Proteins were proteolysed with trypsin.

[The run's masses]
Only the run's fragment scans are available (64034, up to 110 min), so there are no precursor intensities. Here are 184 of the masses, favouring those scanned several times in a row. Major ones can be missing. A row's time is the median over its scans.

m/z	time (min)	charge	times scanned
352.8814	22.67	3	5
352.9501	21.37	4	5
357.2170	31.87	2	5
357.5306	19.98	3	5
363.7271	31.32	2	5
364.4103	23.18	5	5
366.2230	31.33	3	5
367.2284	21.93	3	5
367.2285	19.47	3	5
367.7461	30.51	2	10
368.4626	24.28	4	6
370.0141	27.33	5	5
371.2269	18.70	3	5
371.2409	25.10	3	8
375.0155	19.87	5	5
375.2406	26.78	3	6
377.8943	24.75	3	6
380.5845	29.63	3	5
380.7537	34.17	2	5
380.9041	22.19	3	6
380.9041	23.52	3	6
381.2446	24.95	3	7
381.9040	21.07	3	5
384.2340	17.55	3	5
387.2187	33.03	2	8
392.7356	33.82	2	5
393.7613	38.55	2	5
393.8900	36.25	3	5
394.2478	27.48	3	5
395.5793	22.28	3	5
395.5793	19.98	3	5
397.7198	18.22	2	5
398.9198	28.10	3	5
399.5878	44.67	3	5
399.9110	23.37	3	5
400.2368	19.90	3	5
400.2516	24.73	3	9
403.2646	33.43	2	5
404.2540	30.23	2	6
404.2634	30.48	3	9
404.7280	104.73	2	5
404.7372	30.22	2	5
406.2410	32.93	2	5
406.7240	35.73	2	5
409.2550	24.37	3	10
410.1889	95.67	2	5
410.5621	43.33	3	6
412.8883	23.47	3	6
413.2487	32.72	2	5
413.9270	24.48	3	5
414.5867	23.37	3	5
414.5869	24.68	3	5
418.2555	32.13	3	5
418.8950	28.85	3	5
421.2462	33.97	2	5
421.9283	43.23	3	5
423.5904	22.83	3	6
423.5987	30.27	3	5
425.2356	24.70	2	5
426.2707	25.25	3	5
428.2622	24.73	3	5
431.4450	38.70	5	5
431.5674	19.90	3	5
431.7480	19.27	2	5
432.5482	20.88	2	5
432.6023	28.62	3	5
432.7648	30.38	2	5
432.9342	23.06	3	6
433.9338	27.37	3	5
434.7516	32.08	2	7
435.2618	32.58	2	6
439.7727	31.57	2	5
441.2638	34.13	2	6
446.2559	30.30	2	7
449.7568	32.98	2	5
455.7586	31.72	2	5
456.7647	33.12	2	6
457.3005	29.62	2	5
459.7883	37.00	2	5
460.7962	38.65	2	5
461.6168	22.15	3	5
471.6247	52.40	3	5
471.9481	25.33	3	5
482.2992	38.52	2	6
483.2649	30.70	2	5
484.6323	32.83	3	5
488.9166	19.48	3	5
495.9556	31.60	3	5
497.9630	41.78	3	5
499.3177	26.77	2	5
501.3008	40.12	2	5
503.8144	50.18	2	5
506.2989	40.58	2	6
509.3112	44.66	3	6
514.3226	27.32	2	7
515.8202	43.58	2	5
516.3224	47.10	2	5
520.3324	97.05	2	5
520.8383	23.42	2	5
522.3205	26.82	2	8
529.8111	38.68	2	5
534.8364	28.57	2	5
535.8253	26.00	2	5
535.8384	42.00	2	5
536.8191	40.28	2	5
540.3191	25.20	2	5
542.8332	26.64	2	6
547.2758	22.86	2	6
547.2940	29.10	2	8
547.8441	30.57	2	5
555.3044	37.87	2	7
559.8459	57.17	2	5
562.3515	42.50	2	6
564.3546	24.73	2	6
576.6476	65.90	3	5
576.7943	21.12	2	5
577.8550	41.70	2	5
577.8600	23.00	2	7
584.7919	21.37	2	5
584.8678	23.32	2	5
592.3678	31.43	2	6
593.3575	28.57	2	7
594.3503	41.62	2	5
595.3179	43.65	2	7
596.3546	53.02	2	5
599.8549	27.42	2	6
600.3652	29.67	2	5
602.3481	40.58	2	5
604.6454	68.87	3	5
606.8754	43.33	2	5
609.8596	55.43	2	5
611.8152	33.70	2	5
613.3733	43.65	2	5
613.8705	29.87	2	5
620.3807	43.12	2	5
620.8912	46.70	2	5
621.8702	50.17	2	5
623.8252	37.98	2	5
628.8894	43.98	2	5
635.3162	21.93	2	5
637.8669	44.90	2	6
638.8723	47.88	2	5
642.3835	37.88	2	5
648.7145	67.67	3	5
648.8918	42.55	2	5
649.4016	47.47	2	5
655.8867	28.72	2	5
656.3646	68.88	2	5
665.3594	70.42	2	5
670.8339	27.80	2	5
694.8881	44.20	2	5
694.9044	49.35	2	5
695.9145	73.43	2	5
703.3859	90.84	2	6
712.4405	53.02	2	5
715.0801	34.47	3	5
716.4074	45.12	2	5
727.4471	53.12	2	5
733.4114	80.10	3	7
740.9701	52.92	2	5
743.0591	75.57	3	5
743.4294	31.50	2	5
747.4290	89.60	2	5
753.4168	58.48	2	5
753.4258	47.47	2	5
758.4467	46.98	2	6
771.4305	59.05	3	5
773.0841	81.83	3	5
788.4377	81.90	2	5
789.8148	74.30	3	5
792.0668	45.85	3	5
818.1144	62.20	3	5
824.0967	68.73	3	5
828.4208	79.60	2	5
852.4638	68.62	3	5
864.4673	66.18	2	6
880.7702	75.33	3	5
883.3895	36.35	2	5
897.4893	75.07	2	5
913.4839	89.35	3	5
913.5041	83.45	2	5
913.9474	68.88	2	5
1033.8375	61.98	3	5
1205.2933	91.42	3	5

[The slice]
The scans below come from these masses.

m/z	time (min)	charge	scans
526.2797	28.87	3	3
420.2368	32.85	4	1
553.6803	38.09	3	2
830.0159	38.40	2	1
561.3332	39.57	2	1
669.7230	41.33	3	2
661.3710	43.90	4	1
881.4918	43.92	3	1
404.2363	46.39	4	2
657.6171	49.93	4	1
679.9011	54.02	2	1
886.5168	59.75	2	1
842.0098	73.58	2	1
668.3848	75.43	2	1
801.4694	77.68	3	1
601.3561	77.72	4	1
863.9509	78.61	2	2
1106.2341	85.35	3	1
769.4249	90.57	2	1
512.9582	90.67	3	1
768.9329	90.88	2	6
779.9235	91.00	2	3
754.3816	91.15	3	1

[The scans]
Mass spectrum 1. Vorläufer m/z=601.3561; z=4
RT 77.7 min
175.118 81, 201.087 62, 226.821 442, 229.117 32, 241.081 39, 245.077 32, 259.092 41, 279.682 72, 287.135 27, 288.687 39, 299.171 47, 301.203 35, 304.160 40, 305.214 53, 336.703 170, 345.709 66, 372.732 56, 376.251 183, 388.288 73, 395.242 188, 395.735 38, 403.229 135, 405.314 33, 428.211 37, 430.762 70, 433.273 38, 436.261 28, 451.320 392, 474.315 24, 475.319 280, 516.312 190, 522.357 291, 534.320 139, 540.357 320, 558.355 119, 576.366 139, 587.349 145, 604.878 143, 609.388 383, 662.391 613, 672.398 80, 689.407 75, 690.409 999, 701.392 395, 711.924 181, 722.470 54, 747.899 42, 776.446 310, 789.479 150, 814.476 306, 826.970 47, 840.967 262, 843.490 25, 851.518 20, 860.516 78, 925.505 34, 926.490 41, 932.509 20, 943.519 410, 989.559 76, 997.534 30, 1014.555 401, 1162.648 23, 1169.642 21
Sequences that fit:
#1 [TMTpro]-AGTLK[TMTpro]EDVEELSAK[TMTpro] (prob. 99%)
Fragment assignments: tag ion at 305.214 | b1 at 376.251 | b2 at 433.273 | y1 at 451.320 | b3-H2O at 516.312 | y2 at 522.357 | b3 at 534.320 | b5++ at 540.357 | b6++ at 604.878 | y3 at 609.388 | b7++ at 662.391 | b8++ at 711.924 | y4 at 722.470 | b9++ at 776.446 | b10++ at 840.967 | y5 at 851.518 | b12-NH3++ at 932.509
Probably mixed in: [TMTpro]-AVTNVAELNALVER, 3+, precursor 601.68. Ions: y1 at 175.118 | y2 at 304.160 | y3 at 403.229 | b2 at 475.319 | b3 at 576.366 | y5 at 587.349 | b4 at 690.409 | y6 at 701.392 | b5 at 789.479 | y7 at 814.476 | b6 at 860.516 | y8 at 943.519 | b7 at 989.559 | y9 at 1014.555

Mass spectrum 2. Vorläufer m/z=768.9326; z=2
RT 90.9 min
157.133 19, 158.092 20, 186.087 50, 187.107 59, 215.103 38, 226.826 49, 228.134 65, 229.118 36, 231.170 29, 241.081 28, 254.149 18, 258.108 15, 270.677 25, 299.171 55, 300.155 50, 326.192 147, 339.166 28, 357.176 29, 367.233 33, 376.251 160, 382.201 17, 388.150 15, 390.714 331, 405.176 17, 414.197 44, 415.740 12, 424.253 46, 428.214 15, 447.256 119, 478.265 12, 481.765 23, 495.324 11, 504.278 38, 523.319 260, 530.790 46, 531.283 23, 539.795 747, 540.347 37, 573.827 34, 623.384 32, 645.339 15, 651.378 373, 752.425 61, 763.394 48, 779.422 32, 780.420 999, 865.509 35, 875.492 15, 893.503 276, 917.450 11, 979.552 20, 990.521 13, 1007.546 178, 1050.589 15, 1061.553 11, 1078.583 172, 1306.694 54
Sequences that fit:
#1 [TMTpro]-AFQELNAIDVL (prob. 99%)
Fragment assignments: int NA-CO at 158.092 | int NA at 186.087 | int DV-CO at 187.107 | int DV at 215.103 | int LN at 228.134 | int ID at 229.118 | y2 at 231.170 | int QE at 258.108 | int LNA at 299.171 | int AID at 300.155 | int ELN-H2O at 339.166 | int ELN at 357.176 | b1 at 376.251 | int FQE at 405.176 | int NAID at 414.197 | int ELNA at 428.214 | a2 at 495.324 | b2 at 523.319 | a3 at 623.384 | b3 at 651.378 | a4 at 752.425 | b4-NH3 at 763.394 | b4 at 780.420 | a5 at 865.509 | b5-H2O at 875.492 | b5 at 893.503 | a6 at 979.552 | b6-NH3 at 990.521 | b6 at 1007.546 | a7 at 1050.589 | b7-NH3 at 1061.553 | b7 at 1078.583 | b9 at 1306.694

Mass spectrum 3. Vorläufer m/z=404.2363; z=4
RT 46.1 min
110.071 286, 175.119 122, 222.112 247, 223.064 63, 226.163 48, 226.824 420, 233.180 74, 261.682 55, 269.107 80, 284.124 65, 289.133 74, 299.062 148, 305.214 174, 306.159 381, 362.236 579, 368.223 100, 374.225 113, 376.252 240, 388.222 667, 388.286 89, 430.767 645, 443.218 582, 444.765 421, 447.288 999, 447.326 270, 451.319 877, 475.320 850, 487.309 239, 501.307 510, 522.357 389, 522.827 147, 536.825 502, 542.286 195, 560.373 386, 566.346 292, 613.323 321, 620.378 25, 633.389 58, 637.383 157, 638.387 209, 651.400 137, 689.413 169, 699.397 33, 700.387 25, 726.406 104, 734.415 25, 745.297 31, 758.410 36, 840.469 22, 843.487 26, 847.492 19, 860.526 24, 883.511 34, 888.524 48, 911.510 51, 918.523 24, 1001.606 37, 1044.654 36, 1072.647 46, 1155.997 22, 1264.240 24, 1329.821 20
Sequences that fit:
#1 [TMTpro]-GREQILAVHMR (prob. 99%)
Fragment assignments: immonium H at 110.071 | y1 at 175.119 | y3++ at 222.112 | y2-NH3 at 289.133 | tag ion at 305.214 | y2 at 306.159 | b1 at 362.236 | b4++ at 388.222 | y3 at 443.218 | b5++ at 444.765 | b6++ at 501.307 | b7++ at 536.825 | y4 at 542.286 | y5 at 613.323 | y6 at 726.406 | b4-NH3 at 758.410 | a5 at 860.526 | b5 at 888.524 | b6 at 1001.606 | a7 at 1044.654 | b7 at 1072.647

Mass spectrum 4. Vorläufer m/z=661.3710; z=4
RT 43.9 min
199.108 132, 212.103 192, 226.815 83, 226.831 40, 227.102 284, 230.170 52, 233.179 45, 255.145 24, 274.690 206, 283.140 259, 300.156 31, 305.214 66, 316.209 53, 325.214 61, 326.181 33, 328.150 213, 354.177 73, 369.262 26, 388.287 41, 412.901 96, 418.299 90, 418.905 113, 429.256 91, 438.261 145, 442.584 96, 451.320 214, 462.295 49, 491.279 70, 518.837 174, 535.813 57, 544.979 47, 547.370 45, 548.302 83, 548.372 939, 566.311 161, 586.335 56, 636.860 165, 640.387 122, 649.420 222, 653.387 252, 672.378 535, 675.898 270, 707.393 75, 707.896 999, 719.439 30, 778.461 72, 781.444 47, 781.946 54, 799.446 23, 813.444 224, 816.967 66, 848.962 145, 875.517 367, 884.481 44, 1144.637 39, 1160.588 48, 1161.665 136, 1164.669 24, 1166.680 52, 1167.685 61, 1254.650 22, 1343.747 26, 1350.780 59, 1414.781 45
Sequences that fit:
#1 [TMTpro]-K[TMTpro]GEM[Oxidation]TTAAPNAAPETPK[TMTpro] (prob. 99%)
Fragment assignments: int TP at 199.108 | int PN at 212.103 | int PE at 227.102 | y2++ at 274.690 | int APN at 283.140 | tag ion at 305.214 | y3-H2O++ at 316.209 | y3++ at 325.214 | int PET at 328.150 | int AAPN at 354.177 | b1++ at 369.262 | y5-H2O++ at 429.256 | y5++ at 438.261 | y1 at 451.320 | b3++ at 462.295 | b4++ at 535.813 | y2 at 548.372 | b5++ at 586.335 | b6++ at 636.860 | y3 at 649.420 | b7++ at 672.378 | b8++ at 707.896 | y4 at 778.461 | b10++ at 813.444 | b11++ at 848.962 | y5 at 875.517 | b12++ at 884.481 | b7 at 1343.747 | b8-CH4SO at 1350.780 | b8 at 1414.781

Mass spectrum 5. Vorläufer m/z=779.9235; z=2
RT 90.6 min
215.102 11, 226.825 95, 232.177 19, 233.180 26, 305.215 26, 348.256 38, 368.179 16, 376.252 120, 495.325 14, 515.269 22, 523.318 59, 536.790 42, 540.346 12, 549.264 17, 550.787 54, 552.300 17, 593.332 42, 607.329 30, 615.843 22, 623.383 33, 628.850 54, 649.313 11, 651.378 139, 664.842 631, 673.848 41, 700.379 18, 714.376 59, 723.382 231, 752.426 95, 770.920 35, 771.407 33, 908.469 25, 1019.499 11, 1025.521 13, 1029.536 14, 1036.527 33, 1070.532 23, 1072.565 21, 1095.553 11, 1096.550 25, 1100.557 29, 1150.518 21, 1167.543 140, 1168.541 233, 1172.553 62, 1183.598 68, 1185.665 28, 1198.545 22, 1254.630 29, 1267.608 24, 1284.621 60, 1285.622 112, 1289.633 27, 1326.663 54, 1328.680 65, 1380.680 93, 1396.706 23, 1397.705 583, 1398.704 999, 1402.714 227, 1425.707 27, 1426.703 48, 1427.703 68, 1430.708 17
Sequences that fit:
#1 [TMTpro]-AFQELNAIDVL with a sodium ion in place of a proton (+21.982 Da); the site is not settled (prob. 40%)
Fragment assignments: tag ion at 305.215 | a1 at 348.256 | y3 at 368.179 | b1 at 376.252 | a2 at 495.325 | b2 at 523.318 | y5 at 552.300 | a3 at 623.383 | y6-NH3 at 649.313 | b3 at 651.378 | p-H2O++ at 770.920 | p-NH3++ at 771.407 | y8 at 908.469 | y9-NH3 at 1019.499 | y9 at 1036.527 | y10 at 1183.598 | b9 at 1328.680

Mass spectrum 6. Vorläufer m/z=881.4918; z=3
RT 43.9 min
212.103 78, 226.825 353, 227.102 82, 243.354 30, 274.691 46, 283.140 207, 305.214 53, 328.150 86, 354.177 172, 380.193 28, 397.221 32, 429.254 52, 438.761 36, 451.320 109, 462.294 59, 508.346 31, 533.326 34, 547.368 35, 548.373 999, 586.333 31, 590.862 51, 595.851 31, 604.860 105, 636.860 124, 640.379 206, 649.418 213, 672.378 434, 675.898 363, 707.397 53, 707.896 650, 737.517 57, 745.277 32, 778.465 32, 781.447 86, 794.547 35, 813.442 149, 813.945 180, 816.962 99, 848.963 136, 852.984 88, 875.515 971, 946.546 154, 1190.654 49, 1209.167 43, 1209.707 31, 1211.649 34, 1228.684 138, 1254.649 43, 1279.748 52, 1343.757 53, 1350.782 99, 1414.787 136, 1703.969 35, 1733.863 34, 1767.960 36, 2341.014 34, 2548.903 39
The same neutral mass as scan 4, in a different charge state and at about the same time. Recurring here: that scan's b10++, b11++, y1, y2, y2++, y3, y4 and y5.
Sequences that fit:
#1 [TMTpro]-K[TMTpro]GEM[Oxidation]TTAAPNAAPETPK[TMTpro] (prob. 99%)
Fragment assignments: int PN at 212.103 | int PE at 227.102 | y2++ at 274.691 | int APN at 283.140 | tag ion at 305.214 | int PET at 328.150 | int AAPN at 354.177 | y5-H2O++ at 429.254 | y1 at 451.320 | b3++ at 462.294 | y2 at 548.373 | b5++ at 586.333 | b6++ at 636.860 | y3 at 649.418 | b7++ at 672.378 | b8++ at 707.896 | b1 at 737.517 | y4 at 778.465 | b10++ at 813.442 | b10++ M+1 at 813.945 | b11++ at 848.963 | y5 at 875.515 | y6 at 946.546 | y9-NH3 at 1211.649 | y9 at 1228.684 | b7-CH4SO at 1279.748 | b7 at 1343.757 | b8-CH4SO at 1350.782 | b8 at 1414.787 | b12-CH4SO at 1703.969 | b12 at 1767.960

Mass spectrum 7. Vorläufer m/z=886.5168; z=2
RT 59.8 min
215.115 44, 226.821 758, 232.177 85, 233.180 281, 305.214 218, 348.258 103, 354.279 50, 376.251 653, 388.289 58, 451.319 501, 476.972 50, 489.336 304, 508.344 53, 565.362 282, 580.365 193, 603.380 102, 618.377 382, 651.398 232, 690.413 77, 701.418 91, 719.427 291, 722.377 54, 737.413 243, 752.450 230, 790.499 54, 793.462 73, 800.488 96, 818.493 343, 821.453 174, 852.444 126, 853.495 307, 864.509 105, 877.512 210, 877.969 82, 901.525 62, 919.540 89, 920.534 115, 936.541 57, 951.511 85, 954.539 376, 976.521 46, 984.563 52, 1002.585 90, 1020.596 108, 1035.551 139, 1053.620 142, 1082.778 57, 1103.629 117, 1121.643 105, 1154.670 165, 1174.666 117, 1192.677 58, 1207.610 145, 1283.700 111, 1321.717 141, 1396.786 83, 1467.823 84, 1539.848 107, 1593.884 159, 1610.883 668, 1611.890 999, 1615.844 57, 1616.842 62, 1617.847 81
Sequences that fit:
#1 [TMTpro]-ALETVTTTAEK[TMTpro] (prob. 99%)
Fragment assignments: tag ion at 305.214 | a1 at 348.258 | b1 at 376.251 | y1 at 451.319 | b2 at 489.336 | y2 at 580.365 | b3 at 618.377 | y3 at 651.398 | b4-H2O at 701.418 | b4 at 719.427 | y4 at 752.450 | a5 at 790.499 | b5-H2O at 800.488 | b5 at 818.493 | y5 at 853.495 | p-H2O++ at 877.512 | b6-H2O at 901.525 | b6 at 919.540 | y6-H2O at 936.541 | y6 at 954.539 | b7-H2O at 1002.585 | b7 at 1020.596 | y7 at 1053.620 | b8-H2O at 1103.629 | b8 at 1121.643 | y8 at 1154.670 | b9-H2O at 1174.666 | b9 at 1192.677 | y9 at 1283.700 | b10 at 1321.717 | y10 at 1396.786

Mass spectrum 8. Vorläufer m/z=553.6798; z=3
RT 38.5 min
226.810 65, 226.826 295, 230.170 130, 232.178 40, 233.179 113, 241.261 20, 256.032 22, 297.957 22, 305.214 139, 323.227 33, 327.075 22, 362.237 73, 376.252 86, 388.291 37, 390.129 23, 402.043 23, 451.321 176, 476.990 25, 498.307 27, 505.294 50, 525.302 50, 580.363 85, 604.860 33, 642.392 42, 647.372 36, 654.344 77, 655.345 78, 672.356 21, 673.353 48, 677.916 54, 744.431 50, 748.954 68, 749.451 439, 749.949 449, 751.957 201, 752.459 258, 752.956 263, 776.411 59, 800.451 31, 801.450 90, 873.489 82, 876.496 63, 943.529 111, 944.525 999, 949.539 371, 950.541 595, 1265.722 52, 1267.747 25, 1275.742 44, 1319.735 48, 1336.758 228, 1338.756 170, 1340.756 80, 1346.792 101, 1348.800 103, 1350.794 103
Sequences that fit:
#1 [TMTpro]-AEAAEK[TMTpro]K[TMTpro] (prob. 90%)
Fragment assignments: tag ion at 305.214 | b1 at 376.252 | y1 at 451.321 | b2 at 505.294 | b6++ at 604.860 | y6++ at 642.392 | b4 at 647.372 | b5 at 776.411

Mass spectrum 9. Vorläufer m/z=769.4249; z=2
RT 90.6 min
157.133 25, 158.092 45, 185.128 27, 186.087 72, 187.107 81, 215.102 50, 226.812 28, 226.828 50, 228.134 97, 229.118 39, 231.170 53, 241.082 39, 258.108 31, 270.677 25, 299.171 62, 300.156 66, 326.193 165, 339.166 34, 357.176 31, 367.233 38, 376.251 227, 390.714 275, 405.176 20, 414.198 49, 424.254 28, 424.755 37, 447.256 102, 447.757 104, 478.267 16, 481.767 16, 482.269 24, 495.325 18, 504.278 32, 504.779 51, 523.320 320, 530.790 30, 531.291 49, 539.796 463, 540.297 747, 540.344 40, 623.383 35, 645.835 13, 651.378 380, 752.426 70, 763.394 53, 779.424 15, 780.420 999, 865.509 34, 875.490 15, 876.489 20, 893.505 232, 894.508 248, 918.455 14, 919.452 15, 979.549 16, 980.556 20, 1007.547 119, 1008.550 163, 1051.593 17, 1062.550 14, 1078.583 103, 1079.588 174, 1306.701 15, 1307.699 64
Sequences that fit: unassigned

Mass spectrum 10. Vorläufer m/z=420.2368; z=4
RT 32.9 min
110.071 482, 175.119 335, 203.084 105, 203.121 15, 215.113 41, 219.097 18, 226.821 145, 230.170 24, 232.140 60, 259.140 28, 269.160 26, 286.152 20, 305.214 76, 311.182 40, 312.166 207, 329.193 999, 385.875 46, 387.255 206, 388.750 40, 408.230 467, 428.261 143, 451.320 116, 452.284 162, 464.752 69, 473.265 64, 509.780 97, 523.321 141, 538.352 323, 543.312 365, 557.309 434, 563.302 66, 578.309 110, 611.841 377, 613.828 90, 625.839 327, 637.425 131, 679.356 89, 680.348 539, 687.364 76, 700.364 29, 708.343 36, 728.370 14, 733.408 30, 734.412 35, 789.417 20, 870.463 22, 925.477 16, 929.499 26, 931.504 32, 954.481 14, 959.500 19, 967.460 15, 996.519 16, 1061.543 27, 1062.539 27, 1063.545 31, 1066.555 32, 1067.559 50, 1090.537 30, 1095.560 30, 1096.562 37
Sequences that fit:
#1 [TMTpro]-FAHERPAHVPGR (prob. 99%)
Fragment assignments: immonium H at 110.071 | y1 at 175.119 | y2-NH3 at 215.113 | y2 at 232.140 | int ER at 286.152 | tag ion at 305.214 | y3-H2O at 311.182 | y3-NH3 at 312.166 | y3 at 329.193 | y10+++ at 385.875 | y4 at 428.261 | b1 at 452.284 | b5-NH3++ at 464.752 | b5++ at 473.265 | y9++ at 509.780 | b2 at 523.321 | b7++ at 557.309 | y10++ at 578.309 | y11++ at 613.828 | b8++ at 625.839 | y7 at 733.408 | b4 at 789.417

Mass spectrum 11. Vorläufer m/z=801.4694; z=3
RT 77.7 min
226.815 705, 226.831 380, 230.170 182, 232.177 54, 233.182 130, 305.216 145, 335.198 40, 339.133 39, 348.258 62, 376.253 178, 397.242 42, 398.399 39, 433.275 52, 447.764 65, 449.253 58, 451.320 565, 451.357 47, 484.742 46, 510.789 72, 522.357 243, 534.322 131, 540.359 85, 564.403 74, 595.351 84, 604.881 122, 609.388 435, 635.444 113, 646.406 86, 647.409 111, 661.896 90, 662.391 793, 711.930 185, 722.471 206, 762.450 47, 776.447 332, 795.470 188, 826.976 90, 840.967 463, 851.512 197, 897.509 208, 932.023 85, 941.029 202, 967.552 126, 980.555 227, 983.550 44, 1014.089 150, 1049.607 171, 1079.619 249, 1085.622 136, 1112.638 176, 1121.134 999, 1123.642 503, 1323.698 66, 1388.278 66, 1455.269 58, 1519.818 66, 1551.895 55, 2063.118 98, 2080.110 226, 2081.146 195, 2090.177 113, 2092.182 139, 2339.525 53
Same neutral mass as scan 1, at another charge and at about the same time. Shared peaks include scan 1's b8++, b9++, b10++, y1, y2, y3, y4 and y5.
Sequences that fit:
#1 [TMTpro]-AGTLK[TMTpro]EDVEELSAK[TMTpro] (prob. 99%)
Fragment assignments: tag ion at 305.216 | a1 at 348.258 | b1 at 376.253 | b2 at 433.275 | y1 at 451.320 | y2 at 522.357 | b3 at 534.322 | b5++ at 540.359 | b6++ at 604.881 | y3 at 609.388 | b4 at 647.409 | b7++ at 662.391 | b8++ at 711.930 | y4 at 722.471 | b9++ at 776.447 | p-H2O+++ at 795.470 | b10++ at 840.967 | y5 at 851.512 | b11++ at 897.509 | b12-H2O++ at 932.023 | b12++ at 941.029 | b13-H2O++ at 967.552 | y6 at 980.555 | y13++ at 1014.089 | y7 at 1079.619 | y9 at 1323.698 | b9 at 1551.895

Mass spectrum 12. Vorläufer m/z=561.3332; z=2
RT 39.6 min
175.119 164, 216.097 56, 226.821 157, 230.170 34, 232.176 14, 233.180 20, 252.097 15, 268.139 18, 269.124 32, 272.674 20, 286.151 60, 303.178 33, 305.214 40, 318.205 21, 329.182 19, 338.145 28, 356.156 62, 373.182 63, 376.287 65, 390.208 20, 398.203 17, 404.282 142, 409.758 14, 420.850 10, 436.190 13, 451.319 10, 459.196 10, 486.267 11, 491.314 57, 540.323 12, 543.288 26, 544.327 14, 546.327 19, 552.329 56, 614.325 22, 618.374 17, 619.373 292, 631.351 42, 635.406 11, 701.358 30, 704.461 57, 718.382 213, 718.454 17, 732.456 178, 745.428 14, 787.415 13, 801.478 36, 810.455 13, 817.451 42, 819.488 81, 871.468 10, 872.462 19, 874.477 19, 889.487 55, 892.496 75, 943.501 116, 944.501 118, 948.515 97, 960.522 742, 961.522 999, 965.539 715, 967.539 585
Sequences that fit:
#1 [TMTpro]-VSAGLSQR (prob. 99%)
Fragment assignments: y1 at 175.119 | int SAG at 216.097 | y2-NH3 at 286.151 | y2 at 303.178 | tag ion at 305.214 | int LSQ at 329.182 | y3-NH3 at 373.182 | a1 at 376.287 | y3 at 390.208 | b1 at 404.282 | y4-NH3 at 486.267 | b2 at 491.314 | y5-NH3 at 543.288 | p-H2O++ at 552.329 | y6-NH3 at 614.325 | b4 at 619.373 | y6 at 631.351 | y7-NH3 at 701.358 | a5 at 704.461 | y7 at 718.382 | b5 at 732.456 | b6-H2O at 801.478 | b6 at 819.488

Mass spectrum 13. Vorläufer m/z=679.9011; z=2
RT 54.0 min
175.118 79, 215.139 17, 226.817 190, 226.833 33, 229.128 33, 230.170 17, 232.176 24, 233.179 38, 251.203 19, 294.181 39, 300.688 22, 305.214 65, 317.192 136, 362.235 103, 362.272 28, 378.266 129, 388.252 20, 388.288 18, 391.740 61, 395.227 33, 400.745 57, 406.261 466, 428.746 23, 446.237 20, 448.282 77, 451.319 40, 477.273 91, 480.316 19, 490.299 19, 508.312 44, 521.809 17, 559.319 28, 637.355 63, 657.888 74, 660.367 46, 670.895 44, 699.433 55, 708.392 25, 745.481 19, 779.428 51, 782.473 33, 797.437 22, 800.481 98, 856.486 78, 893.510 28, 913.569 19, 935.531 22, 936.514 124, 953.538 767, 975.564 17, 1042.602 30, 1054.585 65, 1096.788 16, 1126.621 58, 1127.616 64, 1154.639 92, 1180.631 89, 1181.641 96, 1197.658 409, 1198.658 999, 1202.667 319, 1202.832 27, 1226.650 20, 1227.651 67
Sequences that fit:
#1 [TMTpro]-TPPVTLEAAR (prob. 99%)
Fragment assignments: y1 at 175.118 | y2-NH3 at 229.128 | int PPV at 294.181 | tag ion at 305.214 | y3 at 317.192 | a1 at 378.266 | int PPVT at 395.227 | b1 at 406.261 | y8++ at 428.746 | y4 at 446.237 | y9++ at 477.273 | int PPVTL at 508.312 | y5 at 559.319 | int PPVTLE at 637.355 | y6 at 660.367 | p-H2O++ at 670.895 | b4 at 699.433 | b5-H2O at 782.473 | b5 at 800.481 | y8 at 856.486 | b6 at 913.569 | y9-H2O at 935.531 | y9-NH3 at 936.514 | y9 at 953.538 | b7 at 1042.602

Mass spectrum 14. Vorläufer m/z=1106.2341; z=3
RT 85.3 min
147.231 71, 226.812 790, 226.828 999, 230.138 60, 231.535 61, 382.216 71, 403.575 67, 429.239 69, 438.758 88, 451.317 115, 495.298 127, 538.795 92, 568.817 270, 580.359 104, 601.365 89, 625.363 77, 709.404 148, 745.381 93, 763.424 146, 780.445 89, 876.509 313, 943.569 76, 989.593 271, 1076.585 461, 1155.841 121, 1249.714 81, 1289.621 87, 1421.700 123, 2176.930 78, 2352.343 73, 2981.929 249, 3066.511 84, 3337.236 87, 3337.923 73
Sequences that fit:
#1 [TMTpro]-TQTGALIM[Oxidation]IFDSADGAADAAPAQAEEK[TMTpro] (prob. 90%)
Fragment assignments: y4-NH3++ at 382.216 | y1 at 451.317 | y7++ at 538.795 | y2 at 580.359 | y3 at 709.404 | b5 at 763.424 | y4 at 780.445 | b6 at 876.509 | b7 at 989.593 | y7 at 1076.585 | b9 at 1249.714

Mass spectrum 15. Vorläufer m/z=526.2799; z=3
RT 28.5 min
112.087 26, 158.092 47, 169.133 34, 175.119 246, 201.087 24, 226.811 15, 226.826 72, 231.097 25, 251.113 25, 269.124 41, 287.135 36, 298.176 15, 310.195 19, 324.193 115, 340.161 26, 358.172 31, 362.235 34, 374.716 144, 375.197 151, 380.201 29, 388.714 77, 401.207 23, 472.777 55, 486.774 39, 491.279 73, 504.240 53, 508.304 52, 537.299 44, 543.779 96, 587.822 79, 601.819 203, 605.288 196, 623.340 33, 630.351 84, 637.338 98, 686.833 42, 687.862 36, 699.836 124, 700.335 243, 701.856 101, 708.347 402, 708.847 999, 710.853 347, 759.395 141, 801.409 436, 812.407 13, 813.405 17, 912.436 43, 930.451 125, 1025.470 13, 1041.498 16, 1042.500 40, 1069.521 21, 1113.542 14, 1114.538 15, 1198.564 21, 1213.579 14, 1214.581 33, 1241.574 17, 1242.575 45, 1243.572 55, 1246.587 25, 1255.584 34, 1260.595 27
Sequences that fit:
#1 [TMTpro]-GEREPVTEAER (prob. 99%)
Fragment assignments: immonium R-NH3 at 112.087 | y1-NH3 at 158.092 | y1 at 175.119 | int EA at 201.087 | int TE at 231.097 | y2-NH3 at 287.135 | int PVT at 298.176 | b3++ at 324.193 | y3-NH3 at 358.172 | b1 at 362.235 | y3 at 375.197 | b4-NH3++ at 380.201 | b4++ at 388.714 | y7++ at 401.207 | b6++ at 486.774 | b2 at 491.279 | y4 at 504.240 | b7++ at 537.299 | y9++ at 543.779 | b8++ at 601.819 | y5 at 605.288 | b3-NH3 at 630.351 | b9++ at 637.338 | b10++ at 701.856 | b4-NH3 at 759.395 | y7 at 801.409 | y8-H2O at 912.436 | y8 at 930.451 | y9-NH3 at 1069.521 | y10-NH3 at 1198.564

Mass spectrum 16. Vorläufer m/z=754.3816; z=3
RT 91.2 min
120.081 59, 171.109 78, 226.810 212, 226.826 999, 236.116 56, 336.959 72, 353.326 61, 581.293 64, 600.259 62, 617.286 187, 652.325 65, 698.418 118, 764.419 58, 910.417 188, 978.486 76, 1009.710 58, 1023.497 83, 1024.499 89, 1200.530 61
Sequences that fit:
#1 [TMTpro]-M[Oxidation]EAEELFLTFLPSEER (prob. 90%)
Fragment assignments: immonium F at 120.081 | b2 at 581.293 | y5-NH3 at 600.259 | y5 at 617.286 | b3 at 652.325 | b5 at 910.417 | y8 at 978.486 | b6 at 1023.497 | b6 M+1 at 1024.499

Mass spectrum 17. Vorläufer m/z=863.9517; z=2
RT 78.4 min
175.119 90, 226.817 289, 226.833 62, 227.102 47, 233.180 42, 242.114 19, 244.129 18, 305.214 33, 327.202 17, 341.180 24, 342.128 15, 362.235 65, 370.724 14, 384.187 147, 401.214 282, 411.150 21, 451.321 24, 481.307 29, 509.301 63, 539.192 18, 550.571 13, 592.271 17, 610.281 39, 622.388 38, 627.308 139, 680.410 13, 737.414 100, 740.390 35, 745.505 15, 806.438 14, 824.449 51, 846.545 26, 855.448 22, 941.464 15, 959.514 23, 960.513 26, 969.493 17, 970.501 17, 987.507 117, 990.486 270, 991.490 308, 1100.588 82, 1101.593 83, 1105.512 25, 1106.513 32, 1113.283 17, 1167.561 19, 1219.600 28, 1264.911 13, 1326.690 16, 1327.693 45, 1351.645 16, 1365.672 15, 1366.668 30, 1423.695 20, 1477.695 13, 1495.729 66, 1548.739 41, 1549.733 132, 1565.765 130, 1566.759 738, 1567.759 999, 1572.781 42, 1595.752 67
Sequences that fit:
#1 [TMTpro]-GFLDSYIPEPER (prob. 99%)
Fragment assignments: y1 at 175.119 | tag ion at 305.214 | b1 at 362.235 | y3-NH3 at 384.187 | y3 at 401.214 | a2 at 481.307 | b2 at 509.301 | y5-NH3 at 610.281 | b3 at 622.388 | y5 at 627.308 | b4 at 737.414 | y6 at 740.390 | b5-H2O at 806.438 | b5 at 824.449 | a6 at 959.514 | a6 M+1 at 960.513 | b6-H2O at 969.493 | b6-H2O M+1 at 970.501 | b6 at 987.507 | y8 at 990.486 | y8 M+1 at 991.490 | b7 at 1100.588 | b7 M+1 at 1101.593 | y9 at 1105.512 | y9 M+1 at 1106.513 | b9 at 1326.690 | y11 at 1365.672

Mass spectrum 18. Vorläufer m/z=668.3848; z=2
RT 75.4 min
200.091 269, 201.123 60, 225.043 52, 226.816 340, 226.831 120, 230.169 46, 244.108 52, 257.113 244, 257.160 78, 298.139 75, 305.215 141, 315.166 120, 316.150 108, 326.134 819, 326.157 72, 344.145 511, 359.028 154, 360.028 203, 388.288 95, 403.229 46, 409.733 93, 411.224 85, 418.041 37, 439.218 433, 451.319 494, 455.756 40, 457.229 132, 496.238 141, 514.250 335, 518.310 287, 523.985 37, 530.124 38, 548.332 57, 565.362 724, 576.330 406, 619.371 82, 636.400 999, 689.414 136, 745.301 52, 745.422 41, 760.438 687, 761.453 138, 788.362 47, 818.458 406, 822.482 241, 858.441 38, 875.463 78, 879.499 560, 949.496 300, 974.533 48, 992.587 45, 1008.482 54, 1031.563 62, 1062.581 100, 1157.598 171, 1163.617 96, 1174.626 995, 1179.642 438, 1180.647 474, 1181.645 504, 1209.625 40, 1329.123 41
Sequences that fit:
#1 [TMTpro]-GVDIEMIVR (prob. 99%)
Fragment assignments: y2-NH3 at 257.160 | tag ion at 305.215 | y4 at 518.310 | a3 at 548.332 | b3 at 576.330 | b4 at 689.414 | y6 at 760.438 | b5 at 818.458 | y7-NH3 at 858.441 | y7 at 875.463 | b6 at 949.496 | y8 at 974.533 | b7 at 1062.581

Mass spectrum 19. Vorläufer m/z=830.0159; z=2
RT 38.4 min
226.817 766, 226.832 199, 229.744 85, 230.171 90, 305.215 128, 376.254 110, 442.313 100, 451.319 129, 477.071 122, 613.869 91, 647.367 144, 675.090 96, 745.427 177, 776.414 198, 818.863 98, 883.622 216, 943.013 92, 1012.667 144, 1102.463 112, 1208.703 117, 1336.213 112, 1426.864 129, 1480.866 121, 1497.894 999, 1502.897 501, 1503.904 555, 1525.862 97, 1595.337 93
Same neutral mass as scan 8, in a different charge state and at about the same time. The peaks in common include scan 8's b1, b4, b5 and y1.
Sequences that fit:
#1 [TMTpro]-AEAAEK[TMTpro]K[TMTpro] (prob. 95%)
Fragment assignments: tag ion at 305.215 | b1 at 376.254 | y1 at 451.319 | b4 at 647.367 | b5 at 776.414 | y2 at 883.622 | y3 at 1012.667 | b6 at 1208.703

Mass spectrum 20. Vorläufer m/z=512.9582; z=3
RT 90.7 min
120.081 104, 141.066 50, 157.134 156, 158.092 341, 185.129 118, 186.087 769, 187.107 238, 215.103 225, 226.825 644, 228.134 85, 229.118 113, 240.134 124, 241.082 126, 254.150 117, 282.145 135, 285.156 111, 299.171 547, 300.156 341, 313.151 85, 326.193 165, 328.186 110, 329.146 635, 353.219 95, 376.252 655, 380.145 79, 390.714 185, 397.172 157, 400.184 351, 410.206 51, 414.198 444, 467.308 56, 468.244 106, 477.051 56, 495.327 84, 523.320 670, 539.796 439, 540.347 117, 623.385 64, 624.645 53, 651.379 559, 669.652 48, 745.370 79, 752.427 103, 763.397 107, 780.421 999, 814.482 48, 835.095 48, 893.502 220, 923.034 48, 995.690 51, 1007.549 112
The same neutral mass as scan 2, in a different charge state and at about the same time. The peaks in common include scan 2's b1, b2, b3, b4, b5 and b6.
Sequences that fit:
#1 [TMTpro]-AFQELNAIDVL (prob. 99%)
Fragment assignments: immonium F at 120.081 | int LNA at 299.171 | int AID at 300.156 | y3-H2O at 328.186 | b1 at 376.252 | int NAID at 414.198 | a2 at 495.327 | b2 at 523.320 | a3 at 623.385 | b3 at 651.379 | a4 at 752.427 | b4-NH3 at 763.397 | b4 at 780.421 | b5 at 893.502 | b6 at 1007.549

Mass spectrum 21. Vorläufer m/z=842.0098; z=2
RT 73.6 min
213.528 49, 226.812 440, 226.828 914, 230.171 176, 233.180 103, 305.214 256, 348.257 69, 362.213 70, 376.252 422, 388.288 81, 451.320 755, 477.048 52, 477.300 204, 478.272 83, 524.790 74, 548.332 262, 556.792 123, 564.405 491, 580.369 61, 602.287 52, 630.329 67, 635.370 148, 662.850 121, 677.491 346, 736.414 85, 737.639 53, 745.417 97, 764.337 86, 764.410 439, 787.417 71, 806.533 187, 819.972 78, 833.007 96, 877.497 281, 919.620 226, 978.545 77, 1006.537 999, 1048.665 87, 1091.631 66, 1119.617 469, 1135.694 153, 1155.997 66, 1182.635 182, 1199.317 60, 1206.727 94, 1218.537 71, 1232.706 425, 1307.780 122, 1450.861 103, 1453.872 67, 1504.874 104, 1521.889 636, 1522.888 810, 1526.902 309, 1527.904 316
Sequences that fit:
#1 [TMTpro]-ATASELEILK[TMTpro] (prob. 99%)
Fragment assignments: tag ion at 305.214 | a1 at 348.257 | b1 at 376.252 | y1 at 451.320 | b2 at 477.300 | b3 at 548.332 | y2 at 564.405 | b4 at 635.370 | y3 at 677.491 | a5 at 736.414 | b5 at 764.410 | y4 at 806.533 | p-H2O++ at 833.007 | b6 at 877.497 | y5 at 919.620 | a7 at 978.545 | b7 at 1006.537 | y6 at 1048.665 | a8 at 1091.631 | b8 at 1119.617 | y7 at 1135.694 | y8 at 1206.727 | b9 at 1232.706 | y9 at 1307.780

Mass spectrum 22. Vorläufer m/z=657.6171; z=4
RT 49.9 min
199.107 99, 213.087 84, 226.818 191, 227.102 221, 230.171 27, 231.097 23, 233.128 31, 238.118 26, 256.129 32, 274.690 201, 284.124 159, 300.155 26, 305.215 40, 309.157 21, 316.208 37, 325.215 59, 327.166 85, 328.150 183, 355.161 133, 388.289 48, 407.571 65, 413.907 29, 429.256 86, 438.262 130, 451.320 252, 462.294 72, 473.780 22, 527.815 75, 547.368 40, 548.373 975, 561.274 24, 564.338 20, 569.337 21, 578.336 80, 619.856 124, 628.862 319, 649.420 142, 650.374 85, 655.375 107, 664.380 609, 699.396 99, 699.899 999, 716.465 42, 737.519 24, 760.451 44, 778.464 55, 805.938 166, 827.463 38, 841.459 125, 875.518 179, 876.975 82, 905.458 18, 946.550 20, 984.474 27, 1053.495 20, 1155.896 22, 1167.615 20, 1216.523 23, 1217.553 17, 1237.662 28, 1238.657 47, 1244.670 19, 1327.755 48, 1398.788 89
Relative to scan 6, this peptide measures about 15.01 Da lighter. Shared peaks include scan 6's b3++, y1, y2, y2++, y3, y4, y5 and y6. Shifted by that mass, divided by the ion's charge: that scan's b10++ to 805.938, b11++ to 841.459.
Sequences that fit:
#1 [TMTpro]-K[TMTpro]GEMTTAAPN[Deamidated]AAPETPK[TMTpro] (prob. 95%)
Fragment assignments: int TP at 199.107 | int PN[Deamidated] at 213.087 | int PE at 227.102 | int ET at 231.097 | y2++ at 274.690 | int APN[Deamidated] at 284.124 | tag ion at 305.215 | y3-H2O++ at 316.208 | y3++ at 325.215 | int PET at 328.150 | int AAPN[Deamidated] at 355.161 | y5-H2O++ at 429.256 | y5++ at 438.262 | y1 at 451.320 | b3++ at 462.294 | y6++ at 473.780 | b4++ at 527.815 | y2 at 548.373 | b5-H2O++ at 569.337 | b5++ at 578.336 | b6-H2O++ at 619.856 | b6++ at 628.862 | y3 at 649.420 | b7-H2O++ at 655.375 | b7++ at 664.380 | b8++ at 699.899 | b1 at 737.519 | y4-H2O at 760.451 | y4 at 778.464 | b10++ at 805.938 | b11++ at 841.459 | y5 at 875.518 | b12++ at 876.975 | y6 at 946.550 | b7 at 1327.755 | b8 at 1398.788

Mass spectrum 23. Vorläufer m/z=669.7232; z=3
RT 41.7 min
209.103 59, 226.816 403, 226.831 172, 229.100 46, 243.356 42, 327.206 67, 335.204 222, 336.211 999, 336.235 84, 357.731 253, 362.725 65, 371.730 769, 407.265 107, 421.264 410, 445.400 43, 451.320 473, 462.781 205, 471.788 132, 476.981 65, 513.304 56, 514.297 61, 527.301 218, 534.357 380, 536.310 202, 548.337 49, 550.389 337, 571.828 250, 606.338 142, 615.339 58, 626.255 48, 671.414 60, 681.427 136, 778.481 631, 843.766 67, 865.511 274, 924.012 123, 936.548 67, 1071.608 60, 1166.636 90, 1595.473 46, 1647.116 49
Sequences that fit:
#1 TK[TMTpro]HAVTEASPMVK[TMTpro] (prob. 99%)
Fragment assignments: int HA at 209.103 | int PM at 229.100 | b3-H2O++ at 327.206 | b3++ at 336.211 | b4-H2O++ at 362.725 | b4++ at 371.730 | b5++ at 421.264 | y1 at 451.320 | b6-H2O++ at 462.781 | b6++ at 471.788 | b7-H2O++ at 527.301 | b2 at 534.357 | b7++ at 536.310 | y2 at 550.389 | b8++ at 571.828 | b9-H2O++ at 606.338 | b9++ at 615.339 | b3 at 671.414 | y3 at 681.427 | y4 at 778.481 | y5 at 865.511 | y6 at 936.548 | b7 at 1071.608 | y8 at 1166.636

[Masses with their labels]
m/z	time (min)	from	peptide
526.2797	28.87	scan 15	[TMTpro]-GEREPVTEAER
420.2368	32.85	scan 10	[TMTpro]-FAHERPAHVPGR
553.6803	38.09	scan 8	[TMTpro]-AEAAEK[TMTpro]K[TMTpro]
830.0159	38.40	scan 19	[TMTpro]-AEAAEK[TMTpro]K[TMTpro]
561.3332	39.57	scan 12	[TMTpro]-VSAGLSQR
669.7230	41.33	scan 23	TK[TMTpro]HAVTEASPMVK[TMTpro]
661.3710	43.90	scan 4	[TMTpro]-K[TMTpro]GEM[Oxidation]TTAAPNAAPETPK[TMTpro]
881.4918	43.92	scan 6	[TMTpro]-K[TMTpro]GEM[Oxidation]TTAAPNAAPETPK[TMTpro]
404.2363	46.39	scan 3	[TMTpro]-GREQILAVHMR
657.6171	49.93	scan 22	[TMTpro]-K[TMTpro]GEMTTAAPN[Deamidated]AAPETPK[TMTpro]
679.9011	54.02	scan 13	[TMTpro]-TPPVTLEAAR
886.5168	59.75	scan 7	[TMTpro]-ALETVTTTAEK[TMTpro]
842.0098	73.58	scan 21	[TMTpro]-ATASELEILK[TMTpro]
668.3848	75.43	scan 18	[TMTpro]-GVDIEMIVR
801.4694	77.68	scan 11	[TMTpro]-AGTLK[TMTpro]EDVEELSAK[TMTpro]
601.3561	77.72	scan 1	[TMTpro]-AGTLK[TMTpro]EDVEELSAK[TMTpro]
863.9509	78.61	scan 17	[TMTpro]-GFLDSYIPEPER
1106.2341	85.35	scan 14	[TMTpro]-TQTGALIM[Oxidation]IFDSADGAADAAPAQAEEK[TMTpro]
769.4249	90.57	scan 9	unassigned
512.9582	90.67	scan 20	[TMTpro]-AFQELNAIDVL
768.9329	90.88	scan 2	[TMTpro]-AFQELNAIDVL
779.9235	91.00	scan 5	[TMTpro]-AFQELNAIDVL plus a sodium ion in place of a proton (+21.982 Da), site not determined (only a guess)
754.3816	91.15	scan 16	[TMTpro]-M[Oxidation]EAEELFLTFLPSEER